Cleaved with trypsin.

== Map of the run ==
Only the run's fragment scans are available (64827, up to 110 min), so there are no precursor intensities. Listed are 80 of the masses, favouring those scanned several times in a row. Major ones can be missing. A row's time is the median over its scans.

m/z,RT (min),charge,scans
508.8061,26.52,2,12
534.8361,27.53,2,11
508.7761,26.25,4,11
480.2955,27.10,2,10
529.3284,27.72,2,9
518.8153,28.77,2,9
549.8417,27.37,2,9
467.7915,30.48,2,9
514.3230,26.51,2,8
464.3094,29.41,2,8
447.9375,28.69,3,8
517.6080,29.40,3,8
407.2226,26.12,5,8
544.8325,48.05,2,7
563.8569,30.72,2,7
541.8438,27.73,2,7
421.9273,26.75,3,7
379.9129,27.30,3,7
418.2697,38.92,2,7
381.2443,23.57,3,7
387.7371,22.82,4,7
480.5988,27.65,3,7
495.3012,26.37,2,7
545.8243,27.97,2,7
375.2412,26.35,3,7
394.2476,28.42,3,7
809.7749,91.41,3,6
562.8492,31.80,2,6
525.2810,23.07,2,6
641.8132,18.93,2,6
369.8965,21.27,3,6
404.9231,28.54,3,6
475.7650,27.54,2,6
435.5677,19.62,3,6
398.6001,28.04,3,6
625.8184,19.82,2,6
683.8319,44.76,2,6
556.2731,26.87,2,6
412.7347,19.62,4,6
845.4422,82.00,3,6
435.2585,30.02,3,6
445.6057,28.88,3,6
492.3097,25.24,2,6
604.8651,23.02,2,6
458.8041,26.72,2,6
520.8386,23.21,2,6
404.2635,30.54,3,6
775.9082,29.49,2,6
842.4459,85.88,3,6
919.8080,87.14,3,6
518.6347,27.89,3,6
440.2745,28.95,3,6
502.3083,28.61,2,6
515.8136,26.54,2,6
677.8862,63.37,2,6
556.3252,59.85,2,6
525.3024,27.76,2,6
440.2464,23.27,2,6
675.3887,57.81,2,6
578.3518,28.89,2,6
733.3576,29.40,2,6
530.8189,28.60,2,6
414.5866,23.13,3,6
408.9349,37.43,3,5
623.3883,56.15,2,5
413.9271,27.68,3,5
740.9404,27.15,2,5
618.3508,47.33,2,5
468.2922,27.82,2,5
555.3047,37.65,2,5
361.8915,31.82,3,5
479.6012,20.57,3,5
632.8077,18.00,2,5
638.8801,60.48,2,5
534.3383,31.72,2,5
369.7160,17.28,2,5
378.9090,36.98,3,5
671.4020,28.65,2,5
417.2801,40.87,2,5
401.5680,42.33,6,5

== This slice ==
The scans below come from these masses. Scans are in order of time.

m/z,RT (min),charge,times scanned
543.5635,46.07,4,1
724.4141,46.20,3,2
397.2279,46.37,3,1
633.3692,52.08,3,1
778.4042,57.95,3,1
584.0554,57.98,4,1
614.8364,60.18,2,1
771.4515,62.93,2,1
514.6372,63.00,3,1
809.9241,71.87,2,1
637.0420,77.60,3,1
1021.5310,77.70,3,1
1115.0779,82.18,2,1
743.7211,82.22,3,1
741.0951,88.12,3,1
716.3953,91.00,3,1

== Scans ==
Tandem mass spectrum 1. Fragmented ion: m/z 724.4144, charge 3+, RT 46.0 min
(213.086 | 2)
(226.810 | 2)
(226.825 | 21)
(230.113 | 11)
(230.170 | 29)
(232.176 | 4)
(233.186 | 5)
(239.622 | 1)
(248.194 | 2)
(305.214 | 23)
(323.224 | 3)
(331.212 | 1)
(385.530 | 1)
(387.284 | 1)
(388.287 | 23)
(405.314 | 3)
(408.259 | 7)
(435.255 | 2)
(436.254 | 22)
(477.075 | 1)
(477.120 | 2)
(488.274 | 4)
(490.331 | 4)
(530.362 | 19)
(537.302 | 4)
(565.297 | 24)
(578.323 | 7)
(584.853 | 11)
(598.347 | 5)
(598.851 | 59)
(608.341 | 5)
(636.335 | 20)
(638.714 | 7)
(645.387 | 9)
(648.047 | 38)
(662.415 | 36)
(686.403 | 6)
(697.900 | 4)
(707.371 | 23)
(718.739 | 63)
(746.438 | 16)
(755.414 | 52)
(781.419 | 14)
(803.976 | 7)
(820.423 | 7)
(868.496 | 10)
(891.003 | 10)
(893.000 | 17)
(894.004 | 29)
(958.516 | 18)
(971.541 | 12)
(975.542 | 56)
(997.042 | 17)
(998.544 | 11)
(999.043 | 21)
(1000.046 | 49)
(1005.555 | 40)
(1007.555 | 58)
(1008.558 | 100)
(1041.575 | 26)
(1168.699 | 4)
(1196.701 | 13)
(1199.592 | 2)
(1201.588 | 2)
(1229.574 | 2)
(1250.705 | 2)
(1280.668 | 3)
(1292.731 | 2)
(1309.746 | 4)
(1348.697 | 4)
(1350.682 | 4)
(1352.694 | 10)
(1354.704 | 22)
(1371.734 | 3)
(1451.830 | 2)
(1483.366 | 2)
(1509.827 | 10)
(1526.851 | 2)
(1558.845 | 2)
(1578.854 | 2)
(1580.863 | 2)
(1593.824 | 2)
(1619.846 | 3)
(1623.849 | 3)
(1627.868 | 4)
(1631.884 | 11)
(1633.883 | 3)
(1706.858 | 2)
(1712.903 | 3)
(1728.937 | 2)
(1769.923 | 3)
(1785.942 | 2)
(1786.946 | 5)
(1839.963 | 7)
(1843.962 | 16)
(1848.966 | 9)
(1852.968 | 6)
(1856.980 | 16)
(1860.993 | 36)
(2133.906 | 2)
First choice: (tmtpro)-MEAAGK(tmtpro)PTDK(tmtpro)PN
Probability: 0.99
What each peak is:
- y2+, 230.113
- y3+, 662.415
- y6+, 975.542
- y6++, 488.274
- y10++, 803.976
- y11++, 868.496
- b1+, 436.254
- b2+, 565.297
- b3+, 636.335
- b4+, 707.371
- b6+, 1196.701
- b6++, 598.851
- b8++, 697.900
- b9+, 1509.827
- b9++, 755.414
- y2-NH3+, 213.086
- y3-NH3+, 645.387
- y6-NH3+, 958.516
- a1+, 408.259
- a2+, 537.302
- a3+, 608.341
- a6+, 1168.699
- precursor-NH3+++, 718.739
- internal-K(tmtpro)PTD, 746.438
- whole tag, 305.214

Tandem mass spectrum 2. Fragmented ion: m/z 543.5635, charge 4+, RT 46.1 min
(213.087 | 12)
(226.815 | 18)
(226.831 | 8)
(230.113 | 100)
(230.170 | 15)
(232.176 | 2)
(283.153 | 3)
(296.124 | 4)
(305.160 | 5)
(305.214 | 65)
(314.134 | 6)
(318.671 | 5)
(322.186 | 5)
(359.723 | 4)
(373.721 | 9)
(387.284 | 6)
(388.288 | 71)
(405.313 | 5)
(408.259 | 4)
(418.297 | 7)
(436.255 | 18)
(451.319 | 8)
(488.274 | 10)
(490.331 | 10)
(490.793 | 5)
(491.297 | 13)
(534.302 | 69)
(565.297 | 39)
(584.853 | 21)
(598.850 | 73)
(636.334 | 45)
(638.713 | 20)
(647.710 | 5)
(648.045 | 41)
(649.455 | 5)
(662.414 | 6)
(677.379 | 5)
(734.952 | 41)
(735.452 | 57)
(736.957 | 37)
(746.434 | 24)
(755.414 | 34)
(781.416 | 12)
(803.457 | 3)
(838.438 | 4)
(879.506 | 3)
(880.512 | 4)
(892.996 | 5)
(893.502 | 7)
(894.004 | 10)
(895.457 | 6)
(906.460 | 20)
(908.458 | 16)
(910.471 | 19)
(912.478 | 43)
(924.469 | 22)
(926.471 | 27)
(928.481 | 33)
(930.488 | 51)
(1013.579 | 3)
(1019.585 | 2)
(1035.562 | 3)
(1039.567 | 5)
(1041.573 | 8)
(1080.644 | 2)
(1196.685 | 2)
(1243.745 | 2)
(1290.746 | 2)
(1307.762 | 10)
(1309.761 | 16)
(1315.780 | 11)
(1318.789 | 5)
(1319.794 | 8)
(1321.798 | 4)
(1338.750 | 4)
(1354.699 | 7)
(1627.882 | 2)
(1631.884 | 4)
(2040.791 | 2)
Same neutral mass as scan 1, in a different charge state and at about the same time. The peaks in common include scan 1's b2+, b3+, b6+, b6++, b9++, y2+, y3+ and y6++.
First choice: (tmtpro)-MEAAGK(tmtpro)PTDK(tmtpro)PN
Probability: 0.99
What each peak is:
- y2+, 230.113
- y3+, 662.414
- y6++, 488.274
- b1+, 436.255
- b2+, 565.297
- b3+, 636.334
- b6+, 1196.685
- b6++, 598.850
- b9++, 755.414
- b10+++, 648.045
- y2-NH3+, 213.087
- a1+, 408.259
- internal-PTD-H2O, 296.124
- internal-PTD, 314.134
- internal-K(tmtpro)PTD, 746.434
- whole tag, 305.214

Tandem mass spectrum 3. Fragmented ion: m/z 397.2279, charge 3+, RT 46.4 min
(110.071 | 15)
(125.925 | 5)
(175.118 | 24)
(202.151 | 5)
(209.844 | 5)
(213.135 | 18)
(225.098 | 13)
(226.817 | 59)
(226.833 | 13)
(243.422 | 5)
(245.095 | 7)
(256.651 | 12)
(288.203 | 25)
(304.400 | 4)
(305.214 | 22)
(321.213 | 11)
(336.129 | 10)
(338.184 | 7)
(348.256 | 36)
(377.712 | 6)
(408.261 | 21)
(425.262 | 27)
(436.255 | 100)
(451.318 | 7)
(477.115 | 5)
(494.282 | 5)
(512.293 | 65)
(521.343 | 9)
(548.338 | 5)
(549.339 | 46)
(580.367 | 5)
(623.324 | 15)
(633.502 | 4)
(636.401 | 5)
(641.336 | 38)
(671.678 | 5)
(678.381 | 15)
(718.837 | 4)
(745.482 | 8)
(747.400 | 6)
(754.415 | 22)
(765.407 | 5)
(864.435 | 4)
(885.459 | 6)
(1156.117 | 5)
First choice: (tmtpro)-MLESHLR
Probability: 0.99
What each peak is:
- y1+, 175.118
- y2+, 288.203
- y3+, 425.262
- y3++, 213.135
- y4+, 512.293
- y4++, 256.651
- y5+, 641.336
- y6+, 754.415
- y6++, 377.712
- b1+, 436.255
- b2+, 549.339
- b3+, 678.381
- b4+, 765.407
- y4-H2O+, 494.282
- y5-H2O+, 623.324
- b4-H2O+, 747.400
- a1+, 408.261
- a2+, 521.343
- internal-SH, 225.098
- internal-SHL, 338.184
- Imm-H, 110.071
- whole tag, 305.214

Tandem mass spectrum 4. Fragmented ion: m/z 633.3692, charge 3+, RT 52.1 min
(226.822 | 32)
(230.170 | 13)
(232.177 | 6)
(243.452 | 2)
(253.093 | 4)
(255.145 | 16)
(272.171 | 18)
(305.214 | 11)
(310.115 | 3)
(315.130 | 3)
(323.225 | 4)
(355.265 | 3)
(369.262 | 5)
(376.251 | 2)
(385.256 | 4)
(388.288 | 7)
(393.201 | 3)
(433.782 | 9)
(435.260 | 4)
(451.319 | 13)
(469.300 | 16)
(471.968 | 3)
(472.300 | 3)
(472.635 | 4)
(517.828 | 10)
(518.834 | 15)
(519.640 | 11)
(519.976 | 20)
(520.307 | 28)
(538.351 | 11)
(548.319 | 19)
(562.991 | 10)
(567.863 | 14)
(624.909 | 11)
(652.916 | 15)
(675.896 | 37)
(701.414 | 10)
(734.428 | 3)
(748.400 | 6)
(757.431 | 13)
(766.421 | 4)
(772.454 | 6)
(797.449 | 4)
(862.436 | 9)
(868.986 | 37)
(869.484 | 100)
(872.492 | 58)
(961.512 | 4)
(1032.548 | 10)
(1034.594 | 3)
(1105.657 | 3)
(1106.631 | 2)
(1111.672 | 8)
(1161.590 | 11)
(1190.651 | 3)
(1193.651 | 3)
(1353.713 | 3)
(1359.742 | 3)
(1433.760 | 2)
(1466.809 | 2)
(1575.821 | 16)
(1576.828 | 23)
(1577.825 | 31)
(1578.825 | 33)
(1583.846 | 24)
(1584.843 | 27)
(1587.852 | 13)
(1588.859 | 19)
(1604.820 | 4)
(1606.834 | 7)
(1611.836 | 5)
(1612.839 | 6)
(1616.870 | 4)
First choice: (tmtpro)-K(tmtpro)EAVNAEYIPR
Probability: 0.99
What each peak is:
- y2+, 272.171
- y3+, 385.256
- y4+, 548.319
- y6+, 748.400
- y7+, 862.436
- y8+, 961.512
- y9+, 1032.548
- y10+, 1161.590
- b1++, 369.262
- b2++, 433.782
- b3++, 469.300
- b4++, 518.834
- b7++, 675.896
- b8++, 757.431
- y2-NH3+, 255.145
- internal-NAE, 315.130
- whole tag, 305.214

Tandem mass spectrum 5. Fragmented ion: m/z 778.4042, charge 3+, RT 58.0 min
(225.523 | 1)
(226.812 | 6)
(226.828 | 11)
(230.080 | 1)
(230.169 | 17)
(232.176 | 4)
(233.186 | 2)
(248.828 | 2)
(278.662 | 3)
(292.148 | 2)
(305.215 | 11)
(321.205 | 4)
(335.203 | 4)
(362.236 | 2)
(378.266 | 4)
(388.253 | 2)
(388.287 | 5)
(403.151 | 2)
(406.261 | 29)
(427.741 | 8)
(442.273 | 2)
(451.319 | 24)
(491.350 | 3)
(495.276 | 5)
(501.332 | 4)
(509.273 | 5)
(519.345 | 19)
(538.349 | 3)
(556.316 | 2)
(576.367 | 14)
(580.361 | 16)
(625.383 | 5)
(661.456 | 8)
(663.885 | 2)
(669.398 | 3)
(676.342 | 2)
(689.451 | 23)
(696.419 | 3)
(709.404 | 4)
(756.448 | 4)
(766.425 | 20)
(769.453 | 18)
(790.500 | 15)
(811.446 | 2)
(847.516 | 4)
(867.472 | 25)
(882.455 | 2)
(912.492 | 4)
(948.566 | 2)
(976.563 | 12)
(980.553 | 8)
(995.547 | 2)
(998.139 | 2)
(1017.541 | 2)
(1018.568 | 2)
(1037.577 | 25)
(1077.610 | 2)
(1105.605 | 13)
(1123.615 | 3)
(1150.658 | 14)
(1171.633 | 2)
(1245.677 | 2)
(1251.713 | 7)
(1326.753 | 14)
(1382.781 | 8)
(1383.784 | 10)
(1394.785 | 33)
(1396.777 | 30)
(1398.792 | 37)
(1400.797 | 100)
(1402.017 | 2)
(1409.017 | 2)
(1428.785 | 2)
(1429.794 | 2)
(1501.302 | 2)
First choice: (tmtpro)-HNIAGGYFADATDASSK(tmtpro)
Probability: 0.90
What each peak is:
- y1+, 451.319
- y2+, 538.349
- y3+, 625.383
- y4+, 696.419
- y5+, 811.446
- y6+, 912.492
- b1+, 442.273
- b2+, 556.316
- b2++, 278.662
- b3+, 669.398
- b3++, 335.203
- b6++, 427.741
- b7+, 1017.541
- b7++, 509.273
- whole tag, 305.215
Likely also present: (tmtpro)-TLGLTGEEK(tmtpro) [z=2] - b2+ 519.345, b3+ 576.367, y2+ 580.361, b4+ 689.451, y3+ 709.404, y4+ 766.425, b5+ 790.500, b6+ 847.516, y5+ 867.472, b7+ 976.563, y6+ 980.553, y7+ 1037.577, b8+ 1105.605, y8+ 1150.658

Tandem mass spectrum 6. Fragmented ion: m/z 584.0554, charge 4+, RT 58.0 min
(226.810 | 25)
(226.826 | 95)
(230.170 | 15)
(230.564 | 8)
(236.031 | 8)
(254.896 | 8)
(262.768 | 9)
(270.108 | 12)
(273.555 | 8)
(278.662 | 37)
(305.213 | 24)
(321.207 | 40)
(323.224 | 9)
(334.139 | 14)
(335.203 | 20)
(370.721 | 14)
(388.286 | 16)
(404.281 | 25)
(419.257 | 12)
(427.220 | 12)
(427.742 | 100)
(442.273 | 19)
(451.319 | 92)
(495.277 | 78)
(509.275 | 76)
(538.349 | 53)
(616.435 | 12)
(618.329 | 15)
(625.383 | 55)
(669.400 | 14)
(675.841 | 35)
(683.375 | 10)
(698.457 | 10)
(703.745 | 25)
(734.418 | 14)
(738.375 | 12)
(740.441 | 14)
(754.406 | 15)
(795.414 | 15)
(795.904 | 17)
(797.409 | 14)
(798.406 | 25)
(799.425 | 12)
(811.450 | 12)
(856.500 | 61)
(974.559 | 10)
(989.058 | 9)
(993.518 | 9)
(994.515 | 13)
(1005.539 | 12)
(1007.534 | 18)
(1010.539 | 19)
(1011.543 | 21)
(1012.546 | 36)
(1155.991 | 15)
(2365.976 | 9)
The same neutral mass as scan 5, in a different charge state and at about the same time. The peaks in common include scan 5's b3+, b3++, b6++, b7++, y1+, y2+, y3+ and y5+.
First choice: (tmtpro)-HNIAGGYFADATDASSK(tmtpro)
Probability: 0.99
What each peak is:
- y1+, 451.319
- y2+, 538.349
- y3+, 625.383
- y5+, 811.450
- b1+, 442.273
- b2++, 278.662
- b3+, 669.400
- b3++, 335.203
- b4+, 740.441
- b4++, 370.721
- b6++, 427.742
- b7++, 509.275
- b9++, 618.329
- b10++, 675.841
- internal-FAD, 334.139
- whole tag, 305.213

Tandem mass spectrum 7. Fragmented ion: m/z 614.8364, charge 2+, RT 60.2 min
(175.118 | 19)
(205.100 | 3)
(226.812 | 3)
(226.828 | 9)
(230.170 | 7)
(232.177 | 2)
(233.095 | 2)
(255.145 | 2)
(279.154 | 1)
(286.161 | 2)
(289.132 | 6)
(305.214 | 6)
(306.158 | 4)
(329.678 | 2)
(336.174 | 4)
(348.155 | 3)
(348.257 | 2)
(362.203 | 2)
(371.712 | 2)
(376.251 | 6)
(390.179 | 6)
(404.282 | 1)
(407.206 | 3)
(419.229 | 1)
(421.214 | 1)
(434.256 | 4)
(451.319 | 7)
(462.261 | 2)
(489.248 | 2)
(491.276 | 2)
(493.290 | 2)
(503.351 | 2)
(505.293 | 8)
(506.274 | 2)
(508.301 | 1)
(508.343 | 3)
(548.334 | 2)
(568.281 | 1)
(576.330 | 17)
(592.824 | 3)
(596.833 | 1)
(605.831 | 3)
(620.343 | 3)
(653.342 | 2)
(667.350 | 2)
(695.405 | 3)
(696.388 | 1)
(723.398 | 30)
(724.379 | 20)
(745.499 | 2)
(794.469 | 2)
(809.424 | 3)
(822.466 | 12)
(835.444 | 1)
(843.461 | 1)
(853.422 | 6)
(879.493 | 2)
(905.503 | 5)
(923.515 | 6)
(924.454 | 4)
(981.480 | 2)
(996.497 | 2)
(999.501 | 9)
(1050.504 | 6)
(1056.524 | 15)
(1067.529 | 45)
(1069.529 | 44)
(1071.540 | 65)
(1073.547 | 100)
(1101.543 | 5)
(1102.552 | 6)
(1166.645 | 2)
First choice: (tmtpro)-AEAFVTMR
Probability: 0.99
What each peak is:
- y1+, 175.118
- y2+, 306.158
- y3+, 407.206
- y4+, 506.274
- y5+, 653.342
- y6+, 724.379
- y7+, 853.422
- b1+, 376.251
- b2+, 505.293
- b3+, 576.330
- b4+, 723.398
- b5+, 822.466
- b6+, 923.515
- y2-NH3+, 289.132
- y3-NH3+, 390.179
- y4-NH3+, 489.248
- b6-H2O+, 905.503
- a1+, 348.257
- a3+, 548.334
- a4+, 695.405
- a5+, 794.469
- precursor-H2O++, 605.831
- internal-EAF, 348.155
- internal-AFVT, 419.229
- whole tag, 305.214

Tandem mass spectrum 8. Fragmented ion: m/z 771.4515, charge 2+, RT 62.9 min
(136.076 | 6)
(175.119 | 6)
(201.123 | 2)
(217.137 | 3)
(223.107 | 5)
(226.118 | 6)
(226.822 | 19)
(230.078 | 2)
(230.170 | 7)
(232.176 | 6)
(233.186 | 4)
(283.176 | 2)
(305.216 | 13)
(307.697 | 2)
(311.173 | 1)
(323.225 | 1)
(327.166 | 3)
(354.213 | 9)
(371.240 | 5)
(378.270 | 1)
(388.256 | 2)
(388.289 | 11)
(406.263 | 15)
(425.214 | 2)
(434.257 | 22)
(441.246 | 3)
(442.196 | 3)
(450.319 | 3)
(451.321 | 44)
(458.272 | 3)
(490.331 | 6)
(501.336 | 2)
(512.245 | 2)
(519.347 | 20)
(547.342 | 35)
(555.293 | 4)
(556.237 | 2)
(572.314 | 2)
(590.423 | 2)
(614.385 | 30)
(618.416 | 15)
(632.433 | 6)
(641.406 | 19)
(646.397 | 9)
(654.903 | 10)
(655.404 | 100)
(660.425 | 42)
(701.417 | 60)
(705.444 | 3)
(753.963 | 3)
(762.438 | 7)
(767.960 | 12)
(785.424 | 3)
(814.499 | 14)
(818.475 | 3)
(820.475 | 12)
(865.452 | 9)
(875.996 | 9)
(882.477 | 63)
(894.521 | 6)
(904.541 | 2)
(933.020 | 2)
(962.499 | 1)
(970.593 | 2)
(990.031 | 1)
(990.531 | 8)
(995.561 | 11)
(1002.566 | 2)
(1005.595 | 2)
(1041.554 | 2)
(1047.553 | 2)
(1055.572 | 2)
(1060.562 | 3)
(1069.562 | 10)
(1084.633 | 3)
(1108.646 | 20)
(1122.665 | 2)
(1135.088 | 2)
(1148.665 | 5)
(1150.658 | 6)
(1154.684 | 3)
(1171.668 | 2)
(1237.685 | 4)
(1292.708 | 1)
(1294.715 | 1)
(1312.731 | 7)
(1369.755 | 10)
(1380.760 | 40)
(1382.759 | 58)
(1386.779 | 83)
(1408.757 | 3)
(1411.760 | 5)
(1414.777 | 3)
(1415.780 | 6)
First choice: (tmtpro)-ELIPGGVNSPVR
Probability: 0.99
What each peak is:
- y1+, 175.119
- y3+, 371.240
- y4+, 458.272
- y5+, 572.314
- y8+, 785.424
- y9+, 882.477
- y10+, 995.561
- y11+, 1108.646
- b1+, 434.257
- b2+, 547.342
- b3+, 660.425
- b5+, 814.499
- b7+, 970.593
- b8+, 1084.633
- b9+, 1171.668
- y3-NH3+, 354.213
- y4-NH3+, 441.246
- y5-NH3+, 555.293
- y9-NH3+, 865.452
- a1+, 406.263
- a2+, 519.347
- a3+, 632.433
- internal-PGGV, 311.173
- internal-PGGVN, 425.214
- internal-PGGVNS, 512.245
- whole tag, 305.216

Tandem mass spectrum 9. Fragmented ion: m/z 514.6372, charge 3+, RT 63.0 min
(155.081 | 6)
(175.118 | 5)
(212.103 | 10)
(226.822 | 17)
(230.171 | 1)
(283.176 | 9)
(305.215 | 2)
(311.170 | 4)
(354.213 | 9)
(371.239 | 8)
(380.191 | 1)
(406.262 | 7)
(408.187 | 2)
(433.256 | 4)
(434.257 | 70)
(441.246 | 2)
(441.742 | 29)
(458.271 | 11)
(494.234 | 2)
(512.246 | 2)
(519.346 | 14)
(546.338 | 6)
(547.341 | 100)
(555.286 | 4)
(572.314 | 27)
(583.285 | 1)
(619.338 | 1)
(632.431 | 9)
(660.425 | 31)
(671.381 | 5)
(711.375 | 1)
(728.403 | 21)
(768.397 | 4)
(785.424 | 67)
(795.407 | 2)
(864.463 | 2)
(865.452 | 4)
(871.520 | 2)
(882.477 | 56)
The same neutral mass as scan 8, at another charge and at about the same time. Recurring here: that scan's b2+, b3+, y1+, y3+, y4+, y5+, y8+ and y9+.
First choice: (tmtpro)-ELIPGGVNSPVR
Probability: 0.99
What each peak is:
- y1+, 175.118
- y3+, 371.239
- y4+, 458.271
- y5+, 572.314
- y6+, 671.381
- y7+, 728.403
- y8+, 785.424
- y9+, 882.477
- y9++, 441.742
- b1+, 434.257
- b2+, 547.341
- b3+, 660.425
- b6+, 871.520
- y3-NH3+, 354.213
- y4-NH3+, 441.246
- y5-NH3+, 555.286
- y7-NH3+, 711.375
- y8-NH3+, 768.397
- y9-H2O+, 864.463
- y9-NH3+, 865.452
- a1+, 406.262
- a2+, 519.346
- a3+, 632.431
- internal-PG, 155.081
- internal-PGG, 212.103
- internal-PGGV, 311.170
- internal-PGGVNS, 512.246
- whole tag, 305.215

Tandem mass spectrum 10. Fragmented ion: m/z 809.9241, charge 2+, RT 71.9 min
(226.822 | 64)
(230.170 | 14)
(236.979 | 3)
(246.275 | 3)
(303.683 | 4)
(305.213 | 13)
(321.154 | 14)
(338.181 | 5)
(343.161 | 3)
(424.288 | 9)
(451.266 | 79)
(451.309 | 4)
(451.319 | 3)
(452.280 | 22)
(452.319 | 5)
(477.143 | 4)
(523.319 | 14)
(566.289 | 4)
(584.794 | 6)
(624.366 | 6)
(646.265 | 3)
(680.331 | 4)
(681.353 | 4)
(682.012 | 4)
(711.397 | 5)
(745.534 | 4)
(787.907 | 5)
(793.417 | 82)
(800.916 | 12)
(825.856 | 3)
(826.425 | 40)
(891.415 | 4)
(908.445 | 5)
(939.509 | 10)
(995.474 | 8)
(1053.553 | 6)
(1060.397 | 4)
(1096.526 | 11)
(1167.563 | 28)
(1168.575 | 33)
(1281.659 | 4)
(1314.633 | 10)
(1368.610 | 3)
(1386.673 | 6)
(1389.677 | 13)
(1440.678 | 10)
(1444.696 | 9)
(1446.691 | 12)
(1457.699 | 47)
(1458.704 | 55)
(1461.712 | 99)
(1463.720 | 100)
First choice: (tmtpro)-FATSDLNDLYR
Probability: 0.99
What each peak is:
- y2+, 338.181
- y3+, 451.266
- y4+, 566.289
- y5+, 680.331
- y6+, 793.417
- y7+, 908.445
- y8+, 995.474
- y9+, 1096.526
- y10+, 1167.563
- b1+, 452.280
- b2+, 523.319
- b3+, 624.366
- b4+, 711.397
- b5+, 826.425
- b6+, 939.509
- b7+, 1053.553
- b8+, 1168.575
- b9+, 1281.659
- y2-NH3+, 321.154
- y7-NH3+, 891.415
- a1+, 424.288
- precursor-H2O++, 800.916
- internal-DLN, 343.161
- whole tag, 305.213

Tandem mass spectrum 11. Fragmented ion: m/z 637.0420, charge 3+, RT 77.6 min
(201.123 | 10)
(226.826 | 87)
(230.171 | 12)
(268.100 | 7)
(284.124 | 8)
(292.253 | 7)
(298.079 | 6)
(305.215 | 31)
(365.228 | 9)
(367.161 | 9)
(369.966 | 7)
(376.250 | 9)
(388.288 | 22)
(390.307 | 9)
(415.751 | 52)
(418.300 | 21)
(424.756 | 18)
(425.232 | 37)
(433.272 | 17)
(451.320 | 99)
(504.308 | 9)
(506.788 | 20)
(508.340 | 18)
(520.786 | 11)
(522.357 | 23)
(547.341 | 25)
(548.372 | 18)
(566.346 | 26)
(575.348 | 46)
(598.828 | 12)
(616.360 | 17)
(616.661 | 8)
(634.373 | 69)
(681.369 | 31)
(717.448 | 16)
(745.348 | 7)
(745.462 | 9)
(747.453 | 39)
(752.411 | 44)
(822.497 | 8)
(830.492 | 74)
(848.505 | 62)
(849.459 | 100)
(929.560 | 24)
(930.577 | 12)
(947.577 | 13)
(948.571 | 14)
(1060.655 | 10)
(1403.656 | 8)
First choice: (tmtpro)-LESITVLPADDK(tmtpro)
Probability: 0.99
What each peak is:
- y1+, 451.320
- y2+, 566.346
- y3+, 681.369
- y4+, 752.411
- y5+, 849.459
- y5++, 425.232
- b1+, 418.300
- b2+, 547.341
- b3+, 634.373
- b4+, 747.453
- b5+, 848.505
- b6+, 947.577
- b7+, 1060.655
- b3-H2O+, 616.360
- b5-H2O+, 830.492
- b6-H2O+, 929.560
- a1+, 390.307
- internal-SI, 201.123
- internal-PAD, 284.124
- whole tag, 305.215

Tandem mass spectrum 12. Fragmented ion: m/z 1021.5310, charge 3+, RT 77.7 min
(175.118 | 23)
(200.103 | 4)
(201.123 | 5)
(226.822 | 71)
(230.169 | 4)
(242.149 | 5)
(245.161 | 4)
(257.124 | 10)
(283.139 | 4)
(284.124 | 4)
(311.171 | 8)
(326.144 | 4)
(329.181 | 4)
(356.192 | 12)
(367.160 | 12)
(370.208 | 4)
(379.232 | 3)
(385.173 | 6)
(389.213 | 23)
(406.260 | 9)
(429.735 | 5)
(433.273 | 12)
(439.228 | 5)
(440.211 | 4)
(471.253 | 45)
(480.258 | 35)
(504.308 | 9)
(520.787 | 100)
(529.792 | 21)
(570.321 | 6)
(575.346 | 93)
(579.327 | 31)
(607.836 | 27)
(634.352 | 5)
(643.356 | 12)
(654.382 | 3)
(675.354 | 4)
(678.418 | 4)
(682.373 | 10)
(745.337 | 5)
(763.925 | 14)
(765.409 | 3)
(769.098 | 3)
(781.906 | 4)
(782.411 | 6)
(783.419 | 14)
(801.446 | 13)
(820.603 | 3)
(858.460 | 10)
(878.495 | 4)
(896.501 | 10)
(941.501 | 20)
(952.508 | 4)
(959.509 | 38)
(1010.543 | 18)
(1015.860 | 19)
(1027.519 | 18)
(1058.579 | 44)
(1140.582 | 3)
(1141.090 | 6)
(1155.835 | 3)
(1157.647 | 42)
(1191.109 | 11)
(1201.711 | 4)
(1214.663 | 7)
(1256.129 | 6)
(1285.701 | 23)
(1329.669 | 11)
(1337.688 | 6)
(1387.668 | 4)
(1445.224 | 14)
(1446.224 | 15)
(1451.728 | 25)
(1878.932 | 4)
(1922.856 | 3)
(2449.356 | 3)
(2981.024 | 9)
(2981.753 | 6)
First choice: (tmtpro)-TFETINPANGNVLATVQAAGREDVDR
Probability: 0.90
What each peak is:
- y1+, 175.118
- y3+, 389.213
- y22++, 1140.582
- y23++, 1191.109
- b1+, 406.260
- b3+, 682.373
- b4+, 783.419
- b5+, 896.501
- b6+, 1010.543
- b23++, 1337.688
- b4-H2O+, 765.409
- b5-H2O+, 878.495
- a3+, 654.382
- precursor-NH3+++, 1015.860
- y22++ iso1, 1141.090

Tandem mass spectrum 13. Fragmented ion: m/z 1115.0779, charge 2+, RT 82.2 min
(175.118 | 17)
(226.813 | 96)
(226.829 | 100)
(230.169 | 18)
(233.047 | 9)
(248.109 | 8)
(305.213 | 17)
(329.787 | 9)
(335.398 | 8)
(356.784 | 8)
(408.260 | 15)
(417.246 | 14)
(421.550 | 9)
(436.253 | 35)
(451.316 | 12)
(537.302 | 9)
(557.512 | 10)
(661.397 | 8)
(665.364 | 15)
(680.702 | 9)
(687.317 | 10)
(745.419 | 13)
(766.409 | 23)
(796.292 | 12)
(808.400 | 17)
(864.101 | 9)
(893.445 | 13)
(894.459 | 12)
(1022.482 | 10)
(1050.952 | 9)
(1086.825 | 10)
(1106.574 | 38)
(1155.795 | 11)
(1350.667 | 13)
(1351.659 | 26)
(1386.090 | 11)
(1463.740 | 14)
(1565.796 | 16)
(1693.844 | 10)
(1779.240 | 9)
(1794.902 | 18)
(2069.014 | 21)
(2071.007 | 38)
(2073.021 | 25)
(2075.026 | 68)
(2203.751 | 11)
First choice: (tmtpro)-MTQTLSQLENSGAFIER
Probability: 0.99
What each peak is:
- y1+, 175.118
- y3+, 417.246
- y8+, 893.445
- y9+, 1022.482
- y12+, 1350.667
- y13+, 1463.740
- b1+, 436.253
- b2+, 537.302
- b3+, 665.364
- b4+, 766.409
- b14-H2O+, 1794.902
- a1+, 408.260
- precursor-NH3++, 1106.574
- whole tag, 305.213

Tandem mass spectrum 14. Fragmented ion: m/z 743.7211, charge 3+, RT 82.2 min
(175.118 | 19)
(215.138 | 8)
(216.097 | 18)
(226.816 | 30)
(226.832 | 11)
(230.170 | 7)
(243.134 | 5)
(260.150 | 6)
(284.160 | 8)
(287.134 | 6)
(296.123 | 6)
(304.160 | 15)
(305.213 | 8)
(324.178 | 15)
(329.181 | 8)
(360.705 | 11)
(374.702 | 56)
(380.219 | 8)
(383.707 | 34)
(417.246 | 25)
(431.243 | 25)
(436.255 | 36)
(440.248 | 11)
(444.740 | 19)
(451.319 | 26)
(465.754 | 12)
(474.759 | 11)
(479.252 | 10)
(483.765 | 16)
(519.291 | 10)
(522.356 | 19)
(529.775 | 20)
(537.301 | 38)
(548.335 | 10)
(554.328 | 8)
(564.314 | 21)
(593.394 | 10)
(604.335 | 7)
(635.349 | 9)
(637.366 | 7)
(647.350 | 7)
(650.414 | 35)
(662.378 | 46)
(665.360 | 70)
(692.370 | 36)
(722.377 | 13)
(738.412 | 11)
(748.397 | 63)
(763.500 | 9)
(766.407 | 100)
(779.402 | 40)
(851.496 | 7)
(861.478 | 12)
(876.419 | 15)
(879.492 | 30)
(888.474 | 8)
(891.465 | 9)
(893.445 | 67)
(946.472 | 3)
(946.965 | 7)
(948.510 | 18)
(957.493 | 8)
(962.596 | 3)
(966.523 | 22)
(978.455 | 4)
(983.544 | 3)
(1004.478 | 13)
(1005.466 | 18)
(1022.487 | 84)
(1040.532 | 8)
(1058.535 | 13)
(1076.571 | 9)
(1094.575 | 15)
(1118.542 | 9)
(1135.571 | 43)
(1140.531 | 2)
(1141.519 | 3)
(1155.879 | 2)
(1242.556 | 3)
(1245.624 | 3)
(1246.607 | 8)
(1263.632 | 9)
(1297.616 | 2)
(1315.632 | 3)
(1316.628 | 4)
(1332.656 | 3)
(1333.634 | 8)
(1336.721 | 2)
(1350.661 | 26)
Same neutral mass as scan 13, in a different charge state and at about the same time. Shared peaks include scan 13's b2+, b3+, b4+, y1+, y3+, y8+, y9+ and y12+.
First choice: (tmtpro)-MTQTLSQLENSGAFIER
Probability: 0.99
What each peak is:
- y1+, 175.118
- y2+, 304.160
- y3+, 417.246
- y4+, 564.314
- y5+, 635.349
- y6+, 692.370
- y7+, 779.402
- y8+, 893.445
- y9+, 1022.487
- y10+, 1135.571
- y11+, 1263.632
- y12+, 1350.661
- b1+, 436.255
- b2+, 537.301
- b3+, 665.360
- b4+, 766.407
- b5+, 879.492
- b6+, 966.523
- b7+, 1094.575
- y2-NH3+, 287.134
- y8-NH3+, 876.419
- y9-H2O+, 1004.478
- y9-NH3+, 1005.466
- y10-NH3+, 1118.542
- y11-H2O+, 1245.624
- y11-NH3+, 1246.607
- y12-H2O+, 1332.656
- y12-NH3+, 1333.634
- b2-H2O+, 519.291
- b3-H2O+, 647.350
- b4-H2O+, 748.397
- b5-H2O+, 861.478
- b6-H2O+, 948.510
- b7-H2O+, 1076.571
- a3+, 637.366
- a4+, 738.412
- a5+, 851.496
- internal-TL, 215.138
- internal-SQ, 216.097
- internal-LE, 243.134
- internal-LSQ, 329.181
- whole tag, 305.213

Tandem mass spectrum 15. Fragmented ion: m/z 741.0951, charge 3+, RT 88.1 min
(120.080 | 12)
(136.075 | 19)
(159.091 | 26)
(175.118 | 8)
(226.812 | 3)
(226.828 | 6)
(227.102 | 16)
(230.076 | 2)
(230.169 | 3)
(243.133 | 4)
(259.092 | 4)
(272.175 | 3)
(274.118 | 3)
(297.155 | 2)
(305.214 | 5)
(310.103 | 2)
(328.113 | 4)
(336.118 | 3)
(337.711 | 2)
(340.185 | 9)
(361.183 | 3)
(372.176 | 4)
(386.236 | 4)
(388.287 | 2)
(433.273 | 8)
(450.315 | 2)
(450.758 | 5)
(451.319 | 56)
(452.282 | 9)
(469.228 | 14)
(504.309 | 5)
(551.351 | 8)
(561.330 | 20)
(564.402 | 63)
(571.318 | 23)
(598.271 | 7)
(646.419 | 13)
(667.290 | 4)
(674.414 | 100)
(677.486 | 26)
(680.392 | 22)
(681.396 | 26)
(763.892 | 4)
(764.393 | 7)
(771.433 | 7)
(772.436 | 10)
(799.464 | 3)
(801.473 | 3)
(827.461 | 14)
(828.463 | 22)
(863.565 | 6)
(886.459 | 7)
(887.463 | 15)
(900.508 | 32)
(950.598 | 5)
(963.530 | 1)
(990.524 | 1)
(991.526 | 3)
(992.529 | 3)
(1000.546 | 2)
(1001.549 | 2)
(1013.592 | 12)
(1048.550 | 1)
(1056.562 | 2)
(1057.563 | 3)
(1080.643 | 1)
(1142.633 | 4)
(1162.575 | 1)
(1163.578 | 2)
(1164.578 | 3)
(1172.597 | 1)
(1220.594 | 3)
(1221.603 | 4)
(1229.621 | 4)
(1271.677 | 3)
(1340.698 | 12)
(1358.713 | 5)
First choice: (tmtpro)-QAGLPELEESWLLK(tmtpro)
Probability: 0.75
Competing matches: (tmtpro)-QAGLPEIEESWLLK(tmtpro) (confidence 0.20)
What each peak is (best match):
- y1+, 451.319
- y2+, 564.402
- y3+, 677.486
- y4+, 863.565
- y5+, 950.598
- b1+, 433.273
- b2+, 504.309
- b3+, 561.330
- b4+, 674.414
- b6+, 900.508
- b7+, 1013.592
- b8+, 1142.633
- b9+, 1271.677
- b10+, 1358.713
- b10-H2O+, 1340.698
- a4+, 646.419
- internal-PE, 227.102
- internal-EL, 243.133
- internal-EE, 259.092
- internal-SW, 274.118
- internal-LPE, 340.185
- internal-ELE, 372.176
- internal-PELE, 469.228
- internal-PELEE, 598.271
- Imm-W, 159.091
- whole tag, 305.214
Likely also present: (tmtpro)-FVEFYGDGLDSLPLADR [z=3] - y1+ 175.118, y3+ 361.183, b2+ 551.351, y5+ 571.318, b3+ 680.392, y7+ 771.433, b4+ 827.461, y8+ 886.459, b5+ 990.524, y10+ 1056.562, b7+ 1162.575

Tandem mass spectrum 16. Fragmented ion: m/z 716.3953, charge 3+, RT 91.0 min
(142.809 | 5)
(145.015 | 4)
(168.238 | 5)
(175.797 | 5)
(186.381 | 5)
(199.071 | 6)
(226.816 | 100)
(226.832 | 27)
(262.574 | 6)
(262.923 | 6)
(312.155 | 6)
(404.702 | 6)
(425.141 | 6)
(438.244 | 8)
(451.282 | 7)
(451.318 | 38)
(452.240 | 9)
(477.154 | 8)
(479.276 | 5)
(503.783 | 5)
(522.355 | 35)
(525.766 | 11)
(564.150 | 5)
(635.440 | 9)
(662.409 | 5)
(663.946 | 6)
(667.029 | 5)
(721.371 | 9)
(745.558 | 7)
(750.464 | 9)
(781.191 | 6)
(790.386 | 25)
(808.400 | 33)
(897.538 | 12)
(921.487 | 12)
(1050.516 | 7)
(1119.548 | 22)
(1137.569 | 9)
First choice: (tmtpro)-SVDDSIESIFDLAK(tmtpro)
Probability: 0.99
What each peak is:
- y1+, 451.318
- y2+, 522.355
- y3+, 635.440
- y4+, 750.464
- y5+, 897.538
- b4+, 721.371
- b5+, 808.400
- b6+, 921.487
- b7+, 1050.516
- b8+, 1137.569
- b5-H2O+, 790.386
- b8-H2O+, 1119.548

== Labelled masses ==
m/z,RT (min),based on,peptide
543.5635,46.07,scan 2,(tmtpro)-MEAAGK(tmtpro)PTDK(tmtpro)PN
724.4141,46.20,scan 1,(tmtpro)-MEAAGK(tmtpro)PTDK(tmtpro)PN
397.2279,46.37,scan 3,(tmtpro)-MLESHLR
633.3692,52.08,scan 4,(tmtpro)-K(tmtpro)EAVNAEYIPR
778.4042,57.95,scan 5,(tmtpro)-HNIAGGYFADATDASSK(tmtpro)
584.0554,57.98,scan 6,(tmtpro)-HNIAGGYFADATDASSK(tmtpro)
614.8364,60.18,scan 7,(tmtpro)-AEAFVTMR
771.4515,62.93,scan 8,(tmtpro)-ELIPGGVNSPVR
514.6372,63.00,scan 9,(tmtpro)-ELIPGGVNSPVR
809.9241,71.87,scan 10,(tmtpro)-FATSDLNDLYR
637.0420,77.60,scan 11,(tmtpro)-LESITVLPADDK(tmtpro)
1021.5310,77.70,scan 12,(tmtpro)-TFETINPANGNVLATVQAAGREDVDR
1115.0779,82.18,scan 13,(tmtpro)-MTQTLSQLENSGAFIER
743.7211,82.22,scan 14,(tmtpro)-MTQTLSQLENSGAFIER
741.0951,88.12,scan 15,(tmtpro)-QAGLPELEESWLLK(tmtpro) (I or L uncertain)
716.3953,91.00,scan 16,(tmtpro)-SVDDSIESIFDLAK(tmtpro)